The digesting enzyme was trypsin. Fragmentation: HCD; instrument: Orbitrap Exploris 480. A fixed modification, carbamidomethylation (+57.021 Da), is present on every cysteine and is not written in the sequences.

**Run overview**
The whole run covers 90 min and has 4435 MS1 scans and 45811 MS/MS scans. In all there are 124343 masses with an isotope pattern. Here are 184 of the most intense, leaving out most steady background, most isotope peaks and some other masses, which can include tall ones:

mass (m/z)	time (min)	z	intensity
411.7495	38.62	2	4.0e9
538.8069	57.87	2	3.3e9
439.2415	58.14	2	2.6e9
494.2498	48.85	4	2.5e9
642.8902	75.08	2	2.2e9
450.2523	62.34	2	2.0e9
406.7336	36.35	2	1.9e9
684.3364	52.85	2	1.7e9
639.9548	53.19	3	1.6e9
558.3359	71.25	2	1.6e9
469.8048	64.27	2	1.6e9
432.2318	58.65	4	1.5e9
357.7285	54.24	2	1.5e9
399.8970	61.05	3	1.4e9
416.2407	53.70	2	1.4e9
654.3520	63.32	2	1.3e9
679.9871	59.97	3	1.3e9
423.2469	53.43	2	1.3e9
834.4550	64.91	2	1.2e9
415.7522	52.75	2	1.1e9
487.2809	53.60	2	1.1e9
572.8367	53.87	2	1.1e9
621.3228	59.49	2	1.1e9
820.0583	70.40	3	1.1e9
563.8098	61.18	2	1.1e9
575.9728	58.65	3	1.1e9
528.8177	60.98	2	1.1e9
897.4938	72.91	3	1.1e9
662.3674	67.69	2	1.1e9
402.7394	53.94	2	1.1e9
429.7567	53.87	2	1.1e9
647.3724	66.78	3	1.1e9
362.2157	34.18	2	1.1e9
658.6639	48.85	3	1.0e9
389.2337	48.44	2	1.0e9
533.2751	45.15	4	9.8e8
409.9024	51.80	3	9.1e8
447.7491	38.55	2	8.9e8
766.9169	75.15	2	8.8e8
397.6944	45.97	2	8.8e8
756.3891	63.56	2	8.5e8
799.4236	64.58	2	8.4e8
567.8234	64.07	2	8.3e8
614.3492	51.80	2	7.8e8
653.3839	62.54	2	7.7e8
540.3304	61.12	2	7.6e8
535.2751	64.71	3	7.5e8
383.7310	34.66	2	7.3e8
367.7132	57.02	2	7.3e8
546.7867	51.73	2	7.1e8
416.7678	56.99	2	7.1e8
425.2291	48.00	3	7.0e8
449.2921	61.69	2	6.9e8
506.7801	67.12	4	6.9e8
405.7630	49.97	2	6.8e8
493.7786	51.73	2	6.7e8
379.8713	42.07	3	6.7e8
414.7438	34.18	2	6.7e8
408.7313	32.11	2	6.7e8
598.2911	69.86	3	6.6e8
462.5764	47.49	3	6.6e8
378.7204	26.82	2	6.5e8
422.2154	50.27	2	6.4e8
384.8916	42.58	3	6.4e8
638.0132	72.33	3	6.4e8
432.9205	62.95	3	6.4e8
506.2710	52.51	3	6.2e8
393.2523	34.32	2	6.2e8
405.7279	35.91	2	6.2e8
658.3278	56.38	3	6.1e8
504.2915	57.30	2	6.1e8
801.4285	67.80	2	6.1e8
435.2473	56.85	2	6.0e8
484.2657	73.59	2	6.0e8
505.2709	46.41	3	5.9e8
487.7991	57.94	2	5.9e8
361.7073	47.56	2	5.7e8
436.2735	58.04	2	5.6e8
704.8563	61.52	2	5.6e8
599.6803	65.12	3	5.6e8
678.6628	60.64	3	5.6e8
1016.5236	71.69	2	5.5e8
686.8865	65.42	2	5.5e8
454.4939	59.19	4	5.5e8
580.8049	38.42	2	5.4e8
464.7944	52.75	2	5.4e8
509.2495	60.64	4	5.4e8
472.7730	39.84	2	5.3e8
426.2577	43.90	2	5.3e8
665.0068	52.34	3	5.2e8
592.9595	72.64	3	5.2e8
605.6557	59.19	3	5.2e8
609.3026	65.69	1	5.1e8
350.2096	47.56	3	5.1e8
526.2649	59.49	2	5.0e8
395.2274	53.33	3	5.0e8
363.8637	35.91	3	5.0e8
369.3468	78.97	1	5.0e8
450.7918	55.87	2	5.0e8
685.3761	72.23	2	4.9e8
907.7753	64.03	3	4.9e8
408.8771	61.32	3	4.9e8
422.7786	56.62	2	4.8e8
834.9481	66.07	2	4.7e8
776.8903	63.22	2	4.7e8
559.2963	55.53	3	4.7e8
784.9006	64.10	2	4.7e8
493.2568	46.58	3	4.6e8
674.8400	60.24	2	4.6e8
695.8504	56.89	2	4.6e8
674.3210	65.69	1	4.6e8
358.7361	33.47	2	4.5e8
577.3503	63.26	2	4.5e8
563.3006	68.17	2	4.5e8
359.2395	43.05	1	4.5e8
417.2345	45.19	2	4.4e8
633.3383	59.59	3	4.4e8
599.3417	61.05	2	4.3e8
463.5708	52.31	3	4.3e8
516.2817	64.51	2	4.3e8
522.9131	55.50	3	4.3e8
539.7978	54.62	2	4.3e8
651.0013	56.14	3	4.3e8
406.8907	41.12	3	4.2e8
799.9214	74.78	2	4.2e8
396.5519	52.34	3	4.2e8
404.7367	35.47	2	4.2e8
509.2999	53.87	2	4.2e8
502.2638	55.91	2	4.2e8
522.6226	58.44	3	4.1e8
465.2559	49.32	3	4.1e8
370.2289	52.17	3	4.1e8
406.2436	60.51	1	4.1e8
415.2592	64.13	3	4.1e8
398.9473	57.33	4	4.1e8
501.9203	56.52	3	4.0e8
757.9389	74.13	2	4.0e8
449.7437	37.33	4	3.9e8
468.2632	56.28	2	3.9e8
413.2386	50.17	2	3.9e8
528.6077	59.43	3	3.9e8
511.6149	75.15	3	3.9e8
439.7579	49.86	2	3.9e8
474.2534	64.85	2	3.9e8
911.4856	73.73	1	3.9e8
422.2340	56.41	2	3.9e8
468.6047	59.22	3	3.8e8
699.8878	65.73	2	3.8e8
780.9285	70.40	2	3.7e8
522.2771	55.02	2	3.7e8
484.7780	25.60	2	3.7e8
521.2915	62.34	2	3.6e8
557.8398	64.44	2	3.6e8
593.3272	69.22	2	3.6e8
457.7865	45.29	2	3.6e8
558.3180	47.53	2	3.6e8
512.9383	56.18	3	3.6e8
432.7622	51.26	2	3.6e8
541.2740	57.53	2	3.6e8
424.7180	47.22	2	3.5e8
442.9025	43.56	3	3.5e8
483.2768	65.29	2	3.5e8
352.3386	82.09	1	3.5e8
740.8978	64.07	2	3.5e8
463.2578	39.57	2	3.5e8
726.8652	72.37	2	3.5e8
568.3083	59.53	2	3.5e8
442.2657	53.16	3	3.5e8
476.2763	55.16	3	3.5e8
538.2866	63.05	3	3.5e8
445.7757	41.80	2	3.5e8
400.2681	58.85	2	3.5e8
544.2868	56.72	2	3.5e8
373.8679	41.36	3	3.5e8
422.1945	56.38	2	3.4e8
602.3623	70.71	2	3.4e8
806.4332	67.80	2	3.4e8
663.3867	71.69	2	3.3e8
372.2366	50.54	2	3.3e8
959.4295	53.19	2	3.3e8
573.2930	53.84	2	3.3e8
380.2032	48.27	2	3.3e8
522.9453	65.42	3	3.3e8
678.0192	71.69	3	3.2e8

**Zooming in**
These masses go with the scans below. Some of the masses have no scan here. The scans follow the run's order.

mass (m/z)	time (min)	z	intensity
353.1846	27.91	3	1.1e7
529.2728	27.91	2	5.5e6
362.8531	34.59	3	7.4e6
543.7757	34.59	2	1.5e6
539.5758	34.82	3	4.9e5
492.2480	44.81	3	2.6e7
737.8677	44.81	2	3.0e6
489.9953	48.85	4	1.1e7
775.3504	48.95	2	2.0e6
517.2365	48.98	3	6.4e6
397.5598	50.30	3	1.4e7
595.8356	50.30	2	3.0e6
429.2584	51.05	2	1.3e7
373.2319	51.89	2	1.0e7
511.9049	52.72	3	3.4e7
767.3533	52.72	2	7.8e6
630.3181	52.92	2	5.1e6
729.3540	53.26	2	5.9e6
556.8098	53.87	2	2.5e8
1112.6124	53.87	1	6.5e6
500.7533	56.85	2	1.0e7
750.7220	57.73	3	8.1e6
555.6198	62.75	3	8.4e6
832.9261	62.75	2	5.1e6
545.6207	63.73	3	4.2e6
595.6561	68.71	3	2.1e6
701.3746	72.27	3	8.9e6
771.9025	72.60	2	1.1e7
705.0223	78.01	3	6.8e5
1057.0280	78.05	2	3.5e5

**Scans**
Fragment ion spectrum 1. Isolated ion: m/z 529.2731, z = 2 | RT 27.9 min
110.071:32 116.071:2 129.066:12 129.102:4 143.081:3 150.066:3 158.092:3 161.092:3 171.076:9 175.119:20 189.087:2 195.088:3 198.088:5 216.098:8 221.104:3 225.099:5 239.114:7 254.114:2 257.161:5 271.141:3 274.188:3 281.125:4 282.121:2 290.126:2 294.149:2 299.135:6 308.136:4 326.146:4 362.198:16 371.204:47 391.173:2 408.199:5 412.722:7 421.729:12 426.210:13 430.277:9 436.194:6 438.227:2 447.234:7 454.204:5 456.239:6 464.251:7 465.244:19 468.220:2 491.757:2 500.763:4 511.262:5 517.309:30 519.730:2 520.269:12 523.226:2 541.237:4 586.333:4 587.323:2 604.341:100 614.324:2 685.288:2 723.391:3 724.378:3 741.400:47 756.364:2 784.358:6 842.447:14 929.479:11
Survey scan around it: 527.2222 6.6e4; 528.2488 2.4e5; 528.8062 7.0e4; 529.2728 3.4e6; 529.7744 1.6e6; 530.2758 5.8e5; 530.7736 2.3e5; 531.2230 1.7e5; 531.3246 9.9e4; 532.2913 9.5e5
Peak assignments:
ion	m/z
y1	175.119
y2	274.188
y4	430.277
y5	517.309
y6	604.341
y7	741.400
y7++	371.204
y8	842.447
y8++	421.729
y9	929.479
y9++	465.244
y10++	500.763
b2	129.066
b3	216.098
b5	454.204
b6	541.237
b8	685.288
b9	784.358
y1-NH3	158.092
y2-NH3	257.161
y6-H2O	586.333
y7-H2O	723.391
y7-NH3	724.378
y7-H2O++	362.198
y8-H2O++	412.722
y9-H2O++	456.239
y10-H2O++	491.757
b3-H2O	198.088
b4-H2O	299.135
b5-H2O	436.194
b6-H2O	523.226
a5	426.210
a9	756.364
parent-H2O++	520.269
int ST-CO	161.092
int ST-H2O	171.076
int ST	189.087
int TH-H2O	221.104
int HS	225.099
int TH	239.114
int STH-H2O	308.136
int STH	326.146
H immonium	110.071
Putative peptide: GASTHSSGVVR (almost certain)

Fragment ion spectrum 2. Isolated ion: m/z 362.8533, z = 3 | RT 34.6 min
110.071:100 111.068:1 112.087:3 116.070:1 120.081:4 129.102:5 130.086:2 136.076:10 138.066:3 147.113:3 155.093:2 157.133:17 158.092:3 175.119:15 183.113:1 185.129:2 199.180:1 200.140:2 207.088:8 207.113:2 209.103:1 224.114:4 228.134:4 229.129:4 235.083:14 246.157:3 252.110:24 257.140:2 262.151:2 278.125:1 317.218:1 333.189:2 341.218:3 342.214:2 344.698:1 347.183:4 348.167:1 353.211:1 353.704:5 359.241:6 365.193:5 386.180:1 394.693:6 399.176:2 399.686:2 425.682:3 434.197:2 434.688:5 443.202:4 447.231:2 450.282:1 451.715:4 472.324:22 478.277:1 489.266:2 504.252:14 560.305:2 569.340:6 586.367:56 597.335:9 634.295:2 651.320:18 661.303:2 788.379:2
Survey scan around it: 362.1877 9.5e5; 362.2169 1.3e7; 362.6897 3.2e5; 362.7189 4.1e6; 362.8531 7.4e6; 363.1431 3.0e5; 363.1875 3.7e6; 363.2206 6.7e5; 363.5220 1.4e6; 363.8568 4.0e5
Peak assignments:
ion	m/z
y1	175.119
y2	262.151
y3	333.189
y4	447.231
y5	504.252
y6	651.320
y7	788.379
y7++	394.693
y8++	451.715
b2	185.129
y1-NH3	158.092
y6-NH3	634.295
y7-NH3++	386.180
y8-NH3++	443.202
a2	157.133
int IN-CO	200.140
int NH-CO	224.114
int IN	228.134
int NH	252.110
int INH	365.193
int NHF	399.176
H immonium	110.071
R-NH3 immonium	112.087
F immonium	120.081
Putative peptide: AINHFGNASR (almost certain)

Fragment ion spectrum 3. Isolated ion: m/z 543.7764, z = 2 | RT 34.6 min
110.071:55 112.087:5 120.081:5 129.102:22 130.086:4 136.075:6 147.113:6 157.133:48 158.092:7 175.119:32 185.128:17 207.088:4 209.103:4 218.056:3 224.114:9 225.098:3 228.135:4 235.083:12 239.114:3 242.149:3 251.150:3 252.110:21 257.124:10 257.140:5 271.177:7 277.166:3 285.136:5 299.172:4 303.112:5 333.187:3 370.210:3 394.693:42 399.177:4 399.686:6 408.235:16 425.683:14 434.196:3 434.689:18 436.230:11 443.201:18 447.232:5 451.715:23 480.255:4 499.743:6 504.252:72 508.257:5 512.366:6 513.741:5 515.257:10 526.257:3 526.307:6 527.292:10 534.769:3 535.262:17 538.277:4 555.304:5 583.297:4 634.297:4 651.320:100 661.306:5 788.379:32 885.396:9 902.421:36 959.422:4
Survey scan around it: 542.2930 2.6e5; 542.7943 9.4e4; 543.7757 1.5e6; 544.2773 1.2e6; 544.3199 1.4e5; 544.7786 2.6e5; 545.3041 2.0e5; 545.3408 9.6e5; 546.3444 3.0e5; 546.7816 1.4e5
Same neutral mass as scan 2, in a different charge state and at about the same time. Shared peaks include scan 2's y1, y3, y4, y5, y6, y7, y7++ and y8++.
Peak assignments:
ion	m/z
y1	175.119
y3	333.187
y4	447.232
y5	504.252
y6	651.320
y7	788.379
y7++	394.693
y8	902.421
y8++	451.715
y9++	508.257
b2	185.128
b3	299.172
b4	436.230
b5	583.297
y1-NH3	158.092
y6-NH3	634.297
y8-NH3	885.396
y8-NH3++	443.201
y9-NH3++	499.743
a2	157.133
a3	271.177
a4	408.235
a5	555.304
parent-H2O++	534.769
parent-NH3++	535.262
int NH-CO	224.114
int IN	228.135
int NH	252.110
int HF-CO	257.140
int HF	285.136
int NHF	399.177
H immonium	110.071
R-NH3 immonium	112.087
F immonium	120.081
Putative peptide: AINHFGNASR (almost certain)

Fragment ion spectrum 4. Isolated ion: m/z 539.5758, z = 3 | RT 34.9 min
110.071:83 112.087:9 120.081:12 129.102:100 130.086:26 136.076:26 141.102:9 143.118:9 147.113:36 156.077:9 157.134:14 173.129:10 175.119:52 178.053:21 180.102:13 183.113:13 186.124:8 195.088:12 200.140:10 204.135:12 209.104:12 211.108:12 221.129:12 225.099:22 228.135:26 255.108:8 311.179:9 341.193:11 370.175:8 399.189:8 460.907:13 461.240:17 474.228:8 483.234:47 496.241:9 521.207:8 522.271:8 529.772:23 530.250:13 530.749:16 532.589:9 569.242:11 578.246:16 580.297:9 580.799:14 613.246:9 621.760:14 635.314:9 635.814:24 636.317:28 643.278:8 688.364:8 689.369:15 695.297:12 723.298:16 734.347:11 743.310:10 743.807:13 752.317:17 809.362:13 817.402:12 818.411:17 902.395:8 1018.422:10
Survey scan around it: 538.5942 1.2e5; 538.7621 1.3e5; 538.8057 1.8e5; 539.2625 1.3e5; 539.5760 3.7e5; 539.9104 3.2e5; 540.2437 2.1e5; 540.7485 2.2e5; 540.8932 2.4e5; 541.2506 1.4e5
Peak assignments: no ion series assigned
Putative peptide: unknown

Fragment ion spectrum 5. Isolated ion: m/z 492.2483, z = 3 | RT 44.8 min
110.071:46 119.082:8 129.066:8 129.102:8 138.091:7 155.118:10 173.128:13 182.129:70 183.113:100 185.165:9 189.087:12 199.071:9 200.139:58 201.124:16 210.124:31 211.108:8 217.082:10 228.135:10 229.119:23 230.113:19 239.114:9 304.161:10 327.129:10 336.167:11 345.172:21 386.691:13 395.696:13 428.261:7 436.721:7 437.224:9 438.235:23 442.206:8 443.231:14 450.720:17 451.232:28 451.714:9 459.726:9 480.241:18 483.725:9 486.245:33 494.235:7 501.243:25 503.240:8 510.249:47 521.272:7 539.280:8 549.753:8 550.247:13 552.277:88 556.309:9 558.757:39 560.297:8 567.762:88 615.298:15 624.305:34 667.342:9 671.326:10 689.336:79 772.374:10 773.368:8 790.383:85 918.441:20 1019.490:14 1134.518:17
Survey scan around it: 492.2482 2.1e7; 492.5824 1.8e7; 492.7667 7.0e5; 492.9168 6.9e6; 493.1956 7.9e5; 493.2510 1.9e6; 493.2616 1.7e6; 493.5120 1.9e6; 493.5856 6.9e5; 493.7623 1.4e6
Peak assignments:
ion	m/z
y2	304.161
y3	451.232
y4	552.277
y5	689.336
y5++	345.172
y6	790.383
y6++	395.696
y7	918.441
y7++	459.726
y8	1019.490
y8++	510.249
y9	1134.518
y9++	567.762
y10++	624.305
b2	228.135
y5-H2O	671.326
y5-H2O++	336.167
y6-H2O	772.374
y6-H2O++	386.691
y7-H2O++	450.720
y8-H2O++	501.243
y9-H2O++	558.757
y10-H2O++	615.298
b2-H2O	210.124
b2-NH3	211.108
b4-H2O	438.235
b5-H2O	539.280
b6-H2O	667.342
a2	200.139
parent-H2O+++	486.245
int DT-CO	189.087
int DT-H2O	199.071
int ID-CO	201.124
int DT	217.082
int ID	229.119
int TQ	230.113
int TH	239.114
H immonium	110.071
Putative peptide: QVIDTQTHTFRE (almost certain)

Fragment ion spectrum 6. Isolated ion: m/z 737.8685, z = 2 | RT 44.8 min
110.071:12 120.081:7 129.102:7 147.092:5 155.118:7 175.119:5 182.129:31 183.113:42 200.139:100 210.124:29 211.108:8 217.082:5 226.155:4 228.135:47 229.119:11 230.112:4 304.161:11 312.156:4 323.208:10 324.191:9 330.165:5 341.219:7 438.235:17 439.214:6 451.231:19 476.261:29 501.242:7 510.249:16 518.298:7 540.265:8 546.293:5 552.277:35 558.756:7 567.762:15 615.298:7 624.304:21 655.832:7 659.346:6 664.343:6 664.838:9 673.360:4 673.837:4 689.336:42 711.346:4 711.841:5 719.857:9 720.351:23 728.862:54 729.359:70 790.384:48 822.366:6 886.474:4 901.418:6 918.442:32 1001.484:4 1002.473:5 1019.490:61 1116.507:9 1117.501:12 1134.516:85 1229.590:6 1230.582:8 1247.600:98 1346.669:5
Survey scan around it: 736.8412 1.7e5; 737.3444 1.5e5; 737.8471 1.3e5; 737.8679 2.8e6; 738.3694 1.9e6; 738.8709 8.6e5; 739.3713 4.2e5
Same neutral mass as scan 5, at another charge and at about the same time. The peaks in common include scan 5's y5, y6, y7, y8, y8++, y9, y9++ and y10++.
Peak assignments:
ion	m/z
y2	304.161
y3	451.231
y4	552.277
y5	689.336
y6	790.384
y7	918.442
y8	1019.490
y8++	510.249
y9	1134.516
y9++	567.762
y10	1247.600
y10++	624.304
y11	1346.669
y11++	673.837
b2	228.135
b3	341.219
b11++	664.343
y7-NH3	901.418
y8-H2O	1001.484
y8-H2O++	501.242
y9-H2O	1116.507
y9-H2O++	558.756
y10-H2O	1229.590
y10-NH3	1230.582
y10-H2O++	615.298
y11-H2O++	664.838
b2-H2O	210.124
b2-NH3	211.108
b3-H2O	323.208
b3-NH3	324.191
b4-H2O	438.235
b4-NH3	439.214
b5-NH3	540.265
b11-NH3++	655.832
a2	200.139
parent-H2O++	728.862
parent-NH3++	729.359
int DT	217.082
int ID	229.119
int TQ	230.112
int IDT-H2O	312.156
int IDT	330.165
H immonium	110.071
F immonium	120.081
y9-H2O 13C	1117.501
Putative peptide: QVIDTQTHTFRE (almost certain)

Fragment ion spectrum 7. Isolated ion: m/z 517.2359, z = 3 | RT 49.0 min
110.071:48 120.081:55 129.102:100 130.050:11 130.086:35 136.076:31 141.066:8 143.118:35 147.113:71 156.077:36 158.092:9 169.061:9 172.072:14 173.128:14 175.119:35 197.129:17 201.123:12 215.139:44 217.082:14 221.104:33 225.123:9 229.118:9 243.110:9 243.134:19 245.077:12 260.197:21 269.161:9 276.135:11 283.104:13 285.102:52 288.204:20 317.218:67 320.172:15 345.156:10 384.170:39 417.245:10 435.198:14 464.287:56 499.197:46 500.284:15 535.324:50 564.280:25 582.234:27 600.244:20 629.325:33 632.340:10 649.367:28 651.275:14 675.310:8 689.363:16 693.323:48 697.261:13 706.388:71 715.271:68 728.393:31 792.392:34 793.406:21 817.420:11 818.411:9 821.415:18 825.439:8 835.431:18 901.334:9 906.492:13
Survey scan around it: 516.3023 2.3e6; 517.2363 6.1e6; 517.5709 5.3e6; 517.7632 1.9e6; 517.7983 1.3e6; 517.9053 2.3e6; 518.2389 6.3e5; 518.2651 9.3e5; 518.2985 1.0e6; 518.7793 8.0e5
Peak assignments:
ion	m/z
y1	147.113
y2	260.197
y3	317.218
y4	464.287
y5	535.324
y6	649.367
y7	706.388
y8	835.431
b2	285.102
b3	384.170
b4	499.197
b5	600.244
b6	715.271
b8	901.334
y1-H2O	129.102
y1-NH3	130.086
y6-NH3	632.340
y7-NH3	689.363
y8-H2O	817.420
y8-NH3	818.411
y13-NH3++	693.323
b2-CH4SO	221.104
b3-CH4SO	320.172
b4-CH4SO	435.198
b5-H2O	582.234
b6-CH4SO	651.275
b6-H2O	697.261
int GN	172.072
int DT	217.082
int GNA	243.110
int DE	245.077
int AFG	276.135
H immonium	110.071
F immonium	120.081
Putative peptide: M(+15.99)HVDTDEGNAFGLK (almost certain)

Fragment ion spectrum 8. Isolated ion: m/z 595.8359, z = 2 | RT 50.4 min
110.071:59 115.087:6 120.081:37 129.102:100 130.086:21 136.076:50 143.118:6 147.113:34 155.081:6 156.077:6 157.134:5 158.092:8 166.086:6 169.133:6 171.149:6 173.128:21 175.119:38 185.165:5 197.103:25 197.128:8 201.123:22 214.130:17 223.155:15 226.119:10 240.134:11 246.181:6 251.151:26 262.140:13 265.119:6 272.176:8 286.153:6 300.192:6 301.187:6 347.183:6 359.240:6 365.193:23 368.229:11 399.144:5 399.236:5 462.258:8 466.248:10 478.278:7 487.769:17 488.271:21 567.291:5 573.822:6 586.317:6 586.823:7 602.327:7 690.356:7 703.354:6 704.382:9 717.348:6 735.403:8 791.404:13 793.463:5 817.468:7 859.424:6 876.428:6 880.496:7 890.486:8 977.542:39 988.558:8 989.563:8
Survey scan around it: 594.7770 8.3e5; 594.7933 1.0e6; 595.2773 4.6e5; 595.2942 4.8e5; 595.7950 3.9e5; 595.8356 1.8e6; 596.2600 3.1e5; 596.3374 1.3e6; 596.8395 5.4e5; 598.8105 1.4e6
Peak assignments:
ion	m/z
y1	175.119
y7	793.463
y8	880.496
y9	977.542
b2	214.130
b7	703.354
y1-NH3	158.092
b2-NH3	197.103
F immonium	120.081
Putative peptide: GRPSGFTITVR (almost certain)

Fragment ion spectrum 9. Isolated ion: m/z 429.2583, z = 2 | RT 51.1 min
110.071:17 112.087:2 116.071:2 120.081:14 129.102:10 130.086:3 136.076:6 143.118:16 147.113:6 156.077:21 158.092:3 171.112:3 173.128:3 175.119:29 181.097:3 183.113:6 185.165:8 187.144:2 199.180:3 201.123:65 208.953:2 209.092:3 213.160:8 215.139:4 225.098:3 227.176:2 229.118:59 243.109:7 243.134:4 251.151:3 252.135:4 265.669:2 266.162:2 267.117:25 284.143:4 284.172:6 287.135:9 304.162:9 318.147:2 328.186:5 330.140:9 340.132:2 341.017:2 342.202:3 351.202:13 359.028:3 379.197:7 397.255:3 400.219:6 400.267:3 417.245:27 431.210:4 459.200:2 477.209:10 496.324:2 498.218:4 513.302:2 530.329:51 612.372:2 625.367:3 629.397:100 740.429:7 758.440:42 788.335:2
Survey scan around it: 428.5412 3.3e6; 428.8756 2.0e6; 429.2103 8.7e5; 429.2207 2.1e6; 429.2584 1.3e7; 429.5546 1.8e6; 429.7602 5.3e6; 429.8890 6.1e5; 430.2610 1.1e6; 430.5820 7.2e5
Peak assignments:
ion	m/z
y1	175.119
y2	304.162
y3	417.245
y4	530.329
y4++	265.669
y5	629.397
y6	758.440
b2	229.118
b3	328.186
y1-NH3	158.092
y2-NH3	287.135
y3-NH3	400.219
y4-NH3	513.302
y5-NH3	612.372
y6-H2O	740.429
a2	201.123
int VL-CO	185.165
int LI-CO	199.180
int VL	213.160
int IE-CO	215.139
int LI	227.176
int IE	243.134
int EVL	342.202
R-NH3 immonium	112.087
Putative peptide: VEVLIER (highly likely)

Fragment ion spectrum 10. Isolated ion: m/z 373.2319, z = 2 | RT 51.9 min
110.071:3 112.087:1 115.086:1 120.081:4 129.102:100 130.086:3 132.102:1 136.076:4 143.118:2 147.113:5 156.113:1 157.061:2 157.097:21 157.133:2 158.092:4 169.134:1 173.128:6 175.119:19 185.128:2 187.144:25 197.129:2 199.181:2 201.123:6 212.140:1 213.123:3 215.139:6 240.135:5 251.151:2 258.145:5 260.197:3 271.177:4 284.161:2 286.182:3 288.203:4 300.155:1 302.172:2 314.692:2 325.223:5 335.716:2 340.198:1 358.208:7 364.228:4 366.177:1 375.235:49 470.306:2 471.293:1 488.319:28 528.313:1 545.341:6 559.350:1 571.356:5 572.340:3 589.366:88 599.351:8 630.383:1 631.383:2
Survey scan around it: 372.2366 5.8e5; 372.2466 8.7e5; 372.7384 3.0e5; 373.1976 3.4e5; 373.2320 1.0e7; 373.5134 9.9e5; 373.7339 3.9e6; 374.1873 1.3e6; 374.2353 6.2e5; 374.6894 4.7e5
Peak assignments:
ion	m/z
y1	175.119
y2	288.203
y3	375.235
y4	488.319
y5	589.366
b2	157.097
b3	258.145
y1-NH3	158.092
y2-NH3	271.177
y3-NH3	358.208
y4-H2O	470.306
y4-NH3	471.293
y5-NH3	572.340
y5-H2O++	286.182
y6-H2O++	335.716
b3-H2O	240.135
a2	129.102
parent-H2O++	364.228
int VT-CO	173.128
int TL-CO	187.144
int TL-H2O	197.129
int VT	201.123
int TL	215.139
int TLS-H2O	284.161
int TLS	302.172
R-NH3 immonium	112.087
Putative peptide: GVTLSLR (highly likely)

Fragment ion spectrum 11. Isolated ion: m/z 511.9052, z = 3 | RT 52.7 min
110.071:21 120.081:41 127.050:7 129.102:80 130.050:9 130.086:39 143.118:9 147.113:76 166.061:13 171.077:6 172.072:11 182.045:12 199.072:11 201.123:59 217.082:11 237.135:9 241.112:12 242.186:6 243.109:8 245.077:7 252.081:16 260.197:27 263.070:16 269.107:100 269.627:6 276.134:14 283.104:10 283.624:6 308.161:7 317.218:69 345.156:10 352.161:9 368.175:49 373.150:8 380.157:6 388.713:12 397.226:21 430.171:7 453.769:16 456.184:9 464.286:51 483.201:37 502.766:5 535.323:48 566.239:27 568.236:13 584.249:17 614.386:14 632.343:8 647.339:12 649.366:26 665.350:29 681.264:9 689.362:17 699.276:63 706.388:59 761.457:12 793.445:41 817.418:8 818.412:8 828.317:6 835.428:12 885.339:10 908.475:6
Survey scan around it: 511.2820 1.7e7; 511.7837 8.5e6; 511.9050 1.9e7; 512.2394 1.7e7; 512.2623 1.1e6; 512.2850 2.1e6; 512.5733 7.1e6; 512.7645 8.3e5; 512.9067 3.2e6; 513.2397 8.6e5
Relative to scan 7, this peptide measures about 15.99 Da lighter. The peaks in common include scan 7's y1, y2, y3, y4, y5, y6, y7 and y8. Shifted by that mass: that scan's b2 to 269.107, b3 to 368.175, b4 to 483.201, b5 to 584.249, b6 to 699.276.
Peak assignments:
ion	m/z
y1	147.113
y2	260.197
y3	317.218
y4	464.286
y5	535.323
y6	649.366
y7	706.388
y8	835.428
b2	269.107
b3	368.175
b4	483.201
b5	584.249
b6	699.276
b7	828.317
b8	885.339
y1-H2O	129.102
y1-NH3	130.086
y2-H2O	242.186
y6-NH3	632.343
y7-NH3	689.362
y8-H2O	817.418
b5-H2O	566.239
b5-H2O++	283.624
b6-H2O	681.264
a2	241.112
int GN	172.072
int DT-H2O	199.072
int DT	217.082
int HV	237.135
int GNA	243.109
int DE	245.077
int AFG	276.134
int HVD	352.161
H immonium	110.071
F immonium	120.081
Putative peptide: MHVDTDEGNAFGLK (almost certain)

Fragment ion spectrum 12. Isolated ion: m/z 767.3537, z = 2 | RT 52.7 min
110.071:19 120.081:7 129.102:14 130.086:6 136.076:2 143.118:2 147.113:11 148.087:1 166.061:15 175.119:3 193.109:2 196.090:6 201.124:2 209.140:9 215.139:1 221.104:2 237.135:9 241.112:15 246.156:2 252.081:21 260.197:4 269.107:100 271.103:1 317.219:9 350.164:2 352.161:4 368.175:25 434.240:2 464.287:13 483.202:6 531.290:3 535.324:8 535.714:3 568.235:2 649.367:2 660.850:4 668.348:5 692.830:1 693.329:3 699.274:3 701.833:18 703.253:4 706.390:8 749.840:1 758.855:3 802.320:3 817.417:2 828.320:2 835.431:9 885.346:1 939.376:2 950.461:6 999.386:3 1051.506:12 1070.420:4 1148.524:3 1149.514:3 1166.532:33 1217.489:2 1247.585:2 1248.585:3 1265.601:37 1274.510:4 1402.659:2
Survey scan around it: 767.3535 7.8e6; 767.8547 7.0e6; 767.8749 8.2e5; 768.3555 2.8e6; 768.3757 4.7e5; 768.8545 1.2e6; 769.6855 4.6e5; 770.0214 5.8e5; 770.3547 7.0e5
The same neutral mass as scan 11, at another charge and at about the same time. Recurring here: scan 11's y1, y2, y3, y4, y5, y6, y7 and y8.
Peak assignments:
ion	m/z
y1	147.113
y2	260.197
y3	317.219
y4	464.287
y5	535.324
y6	649.367
y7	706.390
y8	835.431
y9	950.461
y10	1051.506
y11	1166.532
y12	1265.601
y13	1402.659
y13++	701.833
b2	269.107
b3	368.175
b4	483.202
b6	699.274
b7	828.320
b8	885.346
b9	999.386
b10	1070.420
b10++	535.714
b11	1217.489
b12	1274.510
y1-H2O	129.102
y1-NH3	130.086
y8-H2O	817.417
y11-H2O	1148.524
y11-NH3	1149.514
y12-H2O	1247.585
y12-NH3	1248.585
y13-H2O++	692.830
b3-H2O	350.164
a2	241.112
int HV-CO	209.140
int HV	237.135
int HVD	352.161
H immonium	110.071
F immonium	120.081
Putative peptide: MHVDTDEGNAFGLK (almost certain)

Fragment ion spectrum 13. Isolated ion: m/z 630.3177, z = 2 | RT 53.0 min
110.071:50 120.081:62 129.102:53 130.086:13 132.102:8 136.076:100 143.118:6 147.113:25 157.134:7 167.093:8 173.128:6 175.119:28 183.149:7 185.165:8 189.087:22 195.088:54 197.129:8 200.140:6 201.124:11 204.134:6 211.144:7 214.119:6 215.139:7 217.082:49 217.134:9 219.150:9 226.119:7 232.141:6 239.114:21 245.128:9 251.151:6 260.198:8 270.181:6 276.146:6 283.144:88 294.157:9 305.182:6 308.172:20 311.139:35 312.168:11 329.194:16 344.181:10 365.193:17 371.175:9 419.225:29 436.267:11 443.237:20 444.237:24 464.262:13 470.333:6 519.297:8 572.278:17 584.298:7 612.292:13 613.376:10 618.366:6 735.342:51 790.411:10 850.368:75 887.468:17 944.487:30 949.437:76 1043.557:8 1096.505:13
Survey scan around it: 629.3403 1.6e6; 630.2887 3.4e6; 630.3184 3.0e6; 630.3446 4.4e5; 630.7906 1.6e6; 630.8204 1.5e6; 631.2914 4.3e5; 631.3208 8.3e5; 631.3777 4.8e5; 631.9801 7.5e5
Peak assignments:
ion	m/z
y1	147.113
y2	260.198
y4	519.297
y5	618.366
y7	790.411
y8	887.468
y8++	444.237
y9	944.487
y10	1043.557
b2	217.082
y1-H2O	129.102
y1-NH3	130.086
a2	189.087
Putative peptide: SEVGPGDVCVIK (almost certain)

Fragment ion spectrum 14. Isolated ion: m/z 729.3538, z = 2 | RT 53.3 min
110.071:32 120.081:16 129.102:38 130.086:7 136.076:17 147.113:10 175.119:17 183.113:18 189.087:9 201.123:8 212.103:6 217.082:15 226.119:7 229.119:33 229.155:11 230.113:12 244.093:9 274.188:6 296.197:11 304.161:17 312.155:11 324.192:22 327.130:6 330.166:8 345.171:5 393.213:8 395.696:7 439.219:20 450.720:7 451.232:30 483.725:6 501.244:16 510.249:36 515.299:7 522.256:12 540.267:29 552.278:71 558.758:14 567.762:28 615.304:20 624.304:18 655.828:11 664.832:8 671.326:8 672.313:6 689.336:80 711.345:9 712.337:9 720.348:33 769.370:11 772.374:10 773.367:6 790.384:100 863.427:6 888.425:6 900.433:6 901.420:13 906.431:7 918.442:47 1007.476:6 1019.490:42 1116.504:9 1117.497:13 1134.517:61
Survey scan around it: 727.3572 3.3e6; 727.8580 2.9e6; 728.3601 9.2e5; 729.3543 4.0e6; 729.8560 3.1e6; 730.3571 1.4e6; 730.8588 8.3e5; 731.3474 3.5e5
Relative to scan 6, this peptide measures about 17.03 Da lighter. The peaks in common include that scan's y5, y6, y7, y8, y8++, y9, y9++ and y10++. Moved by the same mass, divided by the ion's charge: that scan's b3 to 324.192, b11++ to 655.828.
Peak assignments:
ion	m/z
y2	304.161
y3	451.232
y4	552.278
y5	689.336
y6	790.384
y6++	395.696
y7	918.442
y8	1019.490
y8++	510.249
y9	1134.517
y9++	567.762
y10++	624.304
b3	324.192
b4	439.219
b5	540.267
b7	769.370
b8	906.431
b9	1007.476
b11++	655.828
y5-H2O	671.326
y5-NH3	672.313
y6-H2O	772.374
y7-H2O	900.433
y7-NH3	901.420
y7-H2O++	450.720
y8-H2O++	501.244
y9-H2O	1116.504
y9-NH3	1117.497
y9-H2O++	558.758
y10-H2O++	615.304
y11-H2O++	664.832
b5-H2O	522.256
b8-H2O	888.425
a2	183.113
a3	296.197
parent-H2O++	720.348
int DT-CO	189.087
int ID-CO	201.123
int TQ-H2O	212.103
int DT	217.082
int ID	229.119
int TQ	230.113
int IDT-H2O	312.155
int IDT	330.166
H immonium	110.071
F immonium	120.081
Putative peptide: (-17.03)-QVIDTQTHTFRE (almost certain)

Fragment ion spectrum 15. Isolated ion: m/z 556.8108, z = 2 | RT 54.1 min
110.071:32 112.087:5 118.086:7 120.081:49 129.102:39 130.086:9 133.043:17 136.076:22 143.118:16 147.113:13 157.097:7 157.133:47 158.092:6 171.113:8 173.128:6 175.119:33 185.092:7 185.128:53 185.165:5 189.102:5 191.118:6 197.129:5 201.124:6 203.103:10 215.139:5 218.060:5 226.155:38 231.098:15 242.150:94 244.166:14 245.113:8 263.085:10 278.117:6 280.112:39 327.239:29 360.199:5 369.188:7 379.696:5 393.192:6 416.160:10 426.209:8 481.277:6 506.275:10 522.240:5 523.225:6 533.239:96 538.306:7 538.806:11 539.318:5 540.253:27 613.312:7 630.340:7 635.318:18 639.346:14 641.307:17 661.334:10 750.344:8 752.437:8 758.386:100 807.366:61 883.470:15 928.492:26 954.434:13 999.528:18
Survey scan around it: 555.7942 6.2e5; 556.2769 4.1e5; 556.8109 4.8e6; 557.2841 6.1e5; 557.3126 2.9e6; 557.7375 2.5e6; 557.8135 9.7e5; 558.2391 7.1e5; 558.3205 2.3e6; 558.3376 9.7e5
Peak assignments:
ion	m/z
y1	118.086
y2	278.117
y5	533.239
y6	661.334
y7	758.386
y7++	379.696
y9	928.492
y10	999.528
b2	185.128
b3	242.150
a2	157.133
int PTGC	416.160
int PKPTG	481.277
int PKPTGC	641.307
C(cam) immonium	133.043
Putative peptide: IAGLPKPTGCV (almost certain)
Likely also present: CFGDELMSR, 2+, precursor 557.74. Ions: y1 175.119, y3 393.192, y4 506.275, y5 635.318, y6 750.344, y7 807.366, y8 954.434

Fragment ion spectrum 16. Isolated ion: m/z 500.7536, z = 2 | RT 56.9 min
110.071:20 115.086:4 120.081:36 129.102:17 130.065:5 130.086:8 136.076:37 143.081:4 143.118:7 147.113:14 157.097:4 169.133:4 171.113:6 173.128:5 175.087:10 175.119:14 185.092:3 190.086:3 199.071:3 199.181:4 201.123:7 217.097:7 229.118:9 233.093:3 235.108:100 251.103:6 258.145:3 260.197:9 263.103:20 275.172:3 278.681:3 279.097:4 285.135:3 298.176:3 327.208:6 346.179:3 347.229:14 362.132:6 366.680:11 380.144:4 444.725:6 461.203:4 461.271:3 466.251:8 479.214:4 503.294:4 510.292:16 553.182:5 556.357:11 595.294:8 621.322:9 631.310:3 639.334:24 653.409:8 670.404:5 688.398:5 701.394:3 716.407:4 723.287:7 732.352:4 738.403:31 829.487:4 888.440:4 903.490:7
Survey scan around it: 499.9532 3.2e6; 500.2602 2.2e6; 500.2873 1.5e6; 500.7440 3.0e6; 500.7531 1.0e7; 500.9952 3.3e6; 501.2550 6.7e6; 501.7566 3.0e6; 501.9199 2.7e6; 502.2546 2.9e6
Peak assignments:
ion	m/z
y1	147.113
y2	260.197
y3	347.229
y4	510.292
y5	639.334
y6	738.403
b2	263.103
y1-H2O	129.102
y1-NH3	130.086
y5-H2O	621.322
a2	235.108
int SL-CO	173.128
int SL	201.123
int VE	229.118
int YS-H2O	233.093
int YS	251.103
int EYS-H2O	362.132
int EYS	380.144
int VEYS	479.214
F immonium	120.081
Y immonium	136.076
Putative peptide: DFVEYSLK (almost certain)

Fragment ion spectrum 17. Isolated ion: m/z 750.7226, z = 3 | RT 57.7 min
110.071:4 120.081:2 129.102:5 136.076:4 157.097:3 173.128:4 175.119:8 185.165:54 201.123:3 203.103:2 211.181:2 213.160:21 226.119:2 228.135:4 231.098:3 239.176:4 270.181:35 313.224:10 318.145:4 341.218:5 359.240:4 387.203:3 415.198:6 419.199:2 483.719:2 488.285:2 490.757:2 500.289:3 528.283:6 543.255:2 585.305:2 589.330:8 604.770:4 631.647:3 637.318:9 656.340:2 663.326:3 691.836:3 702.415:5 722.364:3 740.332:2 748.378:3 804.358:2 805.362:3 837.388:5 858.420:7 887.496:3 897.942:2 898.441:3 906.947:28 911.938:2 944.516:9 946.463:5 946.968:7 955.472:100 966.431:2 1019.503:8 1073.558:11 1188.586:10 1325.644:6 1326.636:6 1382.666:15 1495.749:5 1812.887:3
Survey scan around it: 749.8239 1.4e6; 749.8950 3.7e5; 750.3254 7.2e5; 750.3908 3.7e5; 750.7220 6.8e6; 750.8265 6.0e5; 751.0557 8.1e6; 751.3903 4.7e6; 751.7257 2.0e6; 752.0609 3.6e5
Peak assignments:
ion	m/z
y1	175.119
y3	359.240
y4	488.285
y5	589.330
y6	702.415
y8	887.496
y9	944.516
y10	1073.558
y11	1188.586
y12	1325.644
y12++	663.326
y13	1382.666
y13++	691.836
y14	1495.749
y14++	748.378
y16++	858.420
y17	1812.887
y17++	906.947
y18++	955.472
y20++	1019.503
b2	213.160
b3	270.181
b4	341.218
b19++	946.463
y10-H2O++	528.283
y17-H2O++	897.942
y17-NH3++	898.441
y18-NH3++	946.968
a2	185.165
a4	313.224
int VG-CO	129.102
int VG	157.097
int TE-CO	203.103
int GAP	226.119
int VGA	228.135
int TE	231.098
int PGY	318.145
int PPGY	415.198
int PPGYIG	585.305
H immonium	110.071
Y immonium	136.076
y12 13C	1326.636
Putative peptide: LVGAPPGYIGHDEGGQLTEAIR (almost certain)

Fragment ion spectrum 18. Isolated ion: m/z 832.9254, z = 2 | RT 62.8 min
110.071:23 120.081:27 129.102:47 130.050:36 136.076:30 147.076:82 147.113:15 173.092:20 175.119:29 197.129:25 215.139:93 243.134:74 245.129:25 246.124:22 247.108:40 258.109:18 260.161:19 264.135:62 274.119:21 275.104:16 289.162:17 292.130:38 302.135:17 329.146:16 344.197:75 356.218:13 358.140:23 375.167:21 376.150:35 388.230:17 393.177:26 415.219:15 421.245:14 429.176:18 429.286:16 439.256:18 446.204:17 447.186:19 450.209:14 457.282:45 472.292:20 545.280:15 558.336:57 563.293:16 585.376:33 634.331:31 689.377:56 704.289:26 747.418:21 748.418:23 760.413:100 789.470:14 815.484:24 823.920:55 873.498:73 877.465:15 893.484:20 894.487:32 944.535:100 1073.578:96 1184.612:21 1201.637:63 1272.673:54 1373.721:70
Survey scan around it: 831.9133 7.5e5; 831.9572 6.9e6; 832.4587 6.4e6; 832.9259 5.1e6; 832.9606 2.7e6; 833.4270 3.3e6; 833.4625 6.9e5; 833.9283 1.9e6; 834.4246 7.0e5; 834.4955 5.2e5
Peak assignments:
ion	m/z
y1	175.119
y2	289.162
y3	388.230
y5	558.336
y6	689.377
y7	760.413
y8	873.498
y9	944.535
y10	1073.578
y11	1201.637
y12	1272.673
y13	1373.721
b2	292.130
b3	393.177
y11-NH3	1184.612
b2-H2O	274.119
b2-NH3	275.104
b3-H2O	375.167
b3-NH3	376.150
b4-H2O	446.204
b4-NH3	447.186
b6-NH3	704.289
a2	264.135
parent-H2O++	823.920
int TA	173.092
int QE	258.109
int AQE	329.146
Y immonium	136.076
Putative peptide: QYTAQEALAMGLVNR (almost certain)

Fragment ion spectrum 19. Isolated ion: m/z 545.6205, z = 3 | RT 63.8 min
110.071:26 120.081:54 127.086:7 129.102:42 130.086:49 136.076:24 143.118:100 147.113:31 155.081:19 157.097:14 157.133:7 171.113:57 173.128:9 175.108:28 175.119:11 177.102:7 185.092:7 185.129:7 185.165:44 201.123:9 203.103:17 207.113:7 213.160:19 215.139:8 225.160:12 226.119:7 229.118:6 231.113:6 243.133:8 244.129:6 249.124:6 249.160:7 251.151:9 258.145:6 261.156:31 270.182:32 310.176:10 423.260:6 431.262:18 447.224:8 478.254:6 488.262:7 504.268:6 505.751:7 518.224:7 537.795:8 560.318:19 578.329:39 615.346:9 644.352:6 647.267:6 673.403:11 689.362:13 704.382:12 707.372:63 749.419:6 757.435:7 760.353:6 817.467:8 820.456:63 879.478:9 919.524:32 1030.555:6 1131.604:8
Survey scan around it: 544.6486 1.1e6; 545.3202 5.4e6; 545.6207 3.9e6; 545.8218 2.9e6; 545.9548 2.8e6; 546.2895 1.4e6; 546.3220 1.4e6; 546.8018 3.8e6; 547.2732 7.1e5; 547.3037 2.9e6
Peak assignments:
ion	m/z
y1	147.113
y2	310.176
y3	423.260
y4	560.318
y5	673.403
y8	1030.555
y9	1131.604
y12+++	478.254
b2	203.103
y1-H2O	129.102
y1-NH3	130.086
b2-H2O	185.092
a2	175.108
int PGFTD	518.224
int PGFTDE	647.267
H immonium	110.071
F immonium	120.081
Y immonium	136.076
Putative peptide: TTPGFTDEIIHLYK (almost certain)

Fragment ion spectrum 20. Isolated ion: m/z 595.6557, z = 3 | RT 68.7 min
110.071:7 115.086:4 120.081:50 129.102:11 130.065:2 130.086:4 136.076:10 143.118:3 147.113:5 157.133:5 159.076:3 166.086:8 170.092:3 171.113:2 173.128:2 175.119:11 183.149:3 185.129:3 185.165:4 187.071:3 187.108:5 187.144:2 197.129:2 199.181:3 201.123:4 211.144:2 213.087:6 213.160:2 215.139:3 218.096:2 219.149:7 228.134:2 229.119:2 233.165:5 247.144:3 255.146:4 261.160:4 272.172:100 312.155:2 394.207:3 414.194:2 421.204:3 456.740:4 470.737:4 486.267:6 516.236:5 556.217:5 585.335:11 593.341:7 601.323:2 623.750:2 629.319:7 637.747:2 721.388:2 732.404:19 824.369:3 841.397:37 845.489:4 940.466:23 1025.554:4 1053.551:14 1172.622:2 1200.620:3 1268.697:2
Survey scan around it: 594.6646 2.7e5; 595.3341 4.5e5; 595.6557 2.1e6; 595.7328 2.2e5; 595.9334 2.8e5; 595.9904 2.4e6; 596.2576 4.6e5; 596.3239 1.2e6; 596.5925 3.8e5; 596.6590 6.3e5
Peak assignments:
ion	m/z
y1	175.119
y2	272.172
y4	486.267
y5	585.335
y6	732.404
y7	845.489
b4	516.236
b5	629.319
b7	841.397
b7++	421.204
b8	940.466
b8++	470.737
b9	1053.551
b10	1200.620
y2-NH3	255.146
b7-NH3	824.369
a2	218.096
a5	601.323
a9	1025.554
a10	1172.622
int IP-CO	183.149
int VL-CO	185.165
int IP	211.144
int PD	213.087
int VL	213.160
int FV-CO	219.149
int LF-CO	233.165
int FV	247.144
int LF	261.160
int PDV	312.155
F immonium	120.081
Putative peptide: NMNRIPDVLFVVDPR (almost certain)

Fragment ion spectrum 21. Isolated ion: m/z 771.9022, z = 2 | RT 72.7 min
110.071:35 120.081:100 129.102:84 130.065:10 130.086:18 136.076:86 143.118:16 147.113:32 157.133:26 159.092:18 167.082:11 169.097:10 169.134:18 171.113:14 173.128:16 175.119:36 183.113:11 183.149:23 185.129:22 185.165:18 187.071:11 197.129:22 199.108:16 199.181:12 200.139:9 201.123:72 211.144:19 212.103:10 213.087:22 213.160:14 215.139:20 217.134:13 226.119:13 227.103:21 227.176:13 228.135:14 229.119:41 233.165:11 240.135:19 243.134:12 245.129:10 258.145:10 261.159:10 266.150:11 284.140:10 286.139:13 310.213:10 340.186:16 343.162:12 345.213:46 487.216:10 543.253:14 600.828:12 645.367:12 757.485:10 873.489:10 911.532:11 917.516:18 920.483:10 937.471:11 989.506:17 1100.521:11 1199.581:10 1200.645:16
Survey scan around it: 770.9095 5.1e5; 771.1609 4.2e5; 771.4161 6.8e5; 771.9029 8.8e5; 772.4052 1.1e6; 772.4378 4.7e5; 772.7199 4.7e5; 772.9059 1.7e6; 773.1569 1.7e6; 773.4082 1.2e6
Peak assignments:
ion	m/z
y1	147.113
y3	345.213
y7	757.485
y8	917.516
y10	1200.645
y10++	600.828
b2	229.119
b3	343.162
y1-H2O	129.102
y1-NH3	130.086
a2	201.123
W immonium	159.092
Putative peptide: DINPWCVISIPTK (almost certain)

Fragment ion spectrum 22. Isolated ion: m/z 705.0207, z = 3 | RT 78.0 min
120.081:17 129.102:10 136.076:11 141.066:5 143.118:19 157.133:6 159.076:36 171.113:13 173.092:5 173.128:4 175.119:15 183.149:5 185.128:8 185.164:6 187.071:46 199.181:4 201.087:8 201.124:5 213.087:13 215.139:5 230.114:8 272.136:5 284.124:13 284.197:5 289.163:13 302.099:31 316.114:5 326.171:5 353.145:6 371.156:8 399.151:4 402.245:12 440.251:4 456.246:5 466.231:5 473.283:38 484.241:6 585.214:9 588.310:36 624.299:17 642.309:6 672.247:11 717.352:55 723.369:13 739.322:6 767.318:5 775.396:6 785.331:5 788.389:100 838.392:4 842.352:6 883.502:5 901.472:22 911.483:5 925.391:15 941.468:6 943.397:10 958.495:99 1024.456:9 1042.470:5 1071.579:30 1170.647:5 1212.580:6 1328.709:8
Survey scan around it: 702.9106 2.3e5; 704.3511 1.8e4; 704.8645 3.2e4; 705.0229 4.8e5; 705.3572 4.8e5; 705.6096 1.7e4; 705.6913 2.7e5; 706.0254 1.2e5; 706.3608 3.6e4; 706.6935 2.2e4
Peak assignments:
ion	m/z
y1	175.119
y2	289.163
y3	402.245
y4	473.283
y5	588.310
y6	717.352
y7	788.389
y8	901.472
y9	958.495
y10	1071.579
y11	1170.647
y13	1328.709
b2	187.071
b3	302.099
b4	399.151
b6	585.214
b7	672.247
b8	785.331
b9	842.352
b10	943.397
b11	1042.470
b13	1212.580
y2-NH3	272.136
y9-NH3	941.468
b8-H2O	767.318
b10-H2O	925.391
b11-H2O	1024.456
a2	159.076
a4	371.156
int LG-CO	143.118
int IA-CO	157.133
int LG	171.113
int AE-CO	173.092
int SL-CO	173.128
int IA	185.128
int AE	201.087
int SL	201.124
int DP	213.087
int ADP	284.124
int LGI	284.197
int AED	316.114
int PDASL	484.241
Putative peptide: DADPDASLGTVLGIAEDALNR (almost certain)

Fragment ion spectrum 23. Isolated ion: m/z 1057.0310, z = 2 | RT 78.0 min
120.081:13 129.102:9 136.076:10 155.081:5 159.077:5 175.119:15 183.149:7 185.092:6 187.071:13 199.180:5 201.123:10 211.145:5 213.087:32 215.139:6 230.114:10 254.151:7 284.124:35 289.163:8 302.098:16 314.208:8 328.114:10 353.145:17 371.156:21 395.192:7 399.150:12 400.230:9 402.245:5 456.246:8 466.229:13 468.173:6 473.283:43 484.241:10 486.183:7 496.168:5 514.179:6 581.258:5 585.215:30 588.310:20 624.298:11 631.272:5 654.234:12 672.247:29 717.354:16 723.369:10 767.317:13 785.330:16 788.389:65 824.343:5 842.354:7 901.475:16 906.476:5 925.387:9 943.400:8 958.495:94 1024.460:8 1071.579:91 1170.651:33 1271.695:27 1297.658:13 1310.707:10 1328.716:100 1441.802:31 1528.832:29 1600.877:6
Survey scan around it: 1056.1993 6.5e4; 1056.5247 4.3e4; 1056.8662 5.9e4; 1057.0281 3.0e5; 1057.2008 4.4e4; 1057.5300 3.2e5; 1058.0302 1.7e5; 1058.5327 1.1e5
The same neutral mass as scan 22, in a different charge state and at about the same time. Shared peaks include that scan's y5, y6, y7, y8, y9, y10, y11 and y13.
Peak assignments:
ion	m/z
y1	175.119
y2	289.163
y3	402.245
y4	473.283
y5	588.310
y6	717.354
y7	788.389
y8	901.475
y9	958.495
y10	1071.579
y11	1170.651
y12	1271.695
y13	1328.716
y14	1441.802
y15	1528.832
y18++	906.476
b2	187.071
b3	302.098
b4	399.150
b5	514.179
b6	585.215
b7	672.247
b8	785.330
b9	842.354
b10	943.400
y13-H2O	1310.707
b5-H2O	496.168
b7-H2O	654.234
b8-H2O	767.317
b9-H2O	824.343
b10-H2O	925.387
b11-H2O	1024.460
a2	159.077
a4	371.156
a5	486.183
int DP-CO	185.092
int SL	201.123
int DP	213.087
int ADP	284.124
int TVL	314.208
int DPD	328.114
int PDASL	484.241
Putative peptide: DADPDASLGTVLGIAEDALNR (highly likely)

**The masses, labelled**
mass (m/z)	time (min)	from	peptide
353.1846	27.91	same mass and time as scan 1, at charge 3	GASTHSSGVVR
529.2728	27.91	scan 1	GASTHSSGVVR
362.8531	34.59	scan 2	AINHFGNASR
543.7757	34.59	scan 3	AINHFGNASR
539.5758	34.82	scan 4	unassigned
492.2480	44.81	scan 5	QVIDTQTHTFRE
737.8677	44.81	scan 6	QVIDTQTHTFRE
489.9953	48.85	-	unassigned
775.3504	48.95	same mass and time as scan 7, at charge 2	M(+15.99)HVDTDEGNAFGLK
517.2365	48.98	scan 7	M(+15.99)HVDTDEGNAFGLK
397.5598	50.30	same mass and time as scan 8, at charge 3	GRPSGFTITVR
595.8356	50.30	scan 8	GRPSGFTITVR
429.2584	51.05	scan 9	VEVLIER
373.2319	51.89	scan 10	GVTLSLR
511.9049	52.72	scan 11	MHVDTDEGNAFGLK
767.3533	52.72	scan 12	MHVDTDEGNAFGLK
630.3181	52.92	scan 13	SEVGPGDVCVIK
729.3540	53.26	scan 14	(-17.03)-QVIDTQTHTFRE
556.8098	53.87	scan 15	IAGLPKPTGCV
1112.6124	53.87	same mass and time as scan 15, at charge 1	IAGLPKPTGCV
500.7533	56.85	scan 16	DFVEYSLK
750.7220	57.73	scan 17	LVGAPPGYIGHDEGGQLTEAIR
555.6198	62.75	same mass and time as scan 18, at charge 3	QYTAQEALAMGLVNR
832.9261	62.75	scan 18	QYTAQEALAMGLVNR
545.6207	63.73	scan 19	TTPGFTDEIIHLYK
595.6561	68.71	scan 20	NMNRIPDVLFVVDPR
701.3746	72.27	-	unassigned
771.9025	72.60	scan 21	DINPWCVISIPTK
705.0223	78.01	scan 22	DADPDASLGTVLGIAEDALNR
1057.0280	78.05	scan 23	DADPDASLGTVLGIAEDALNR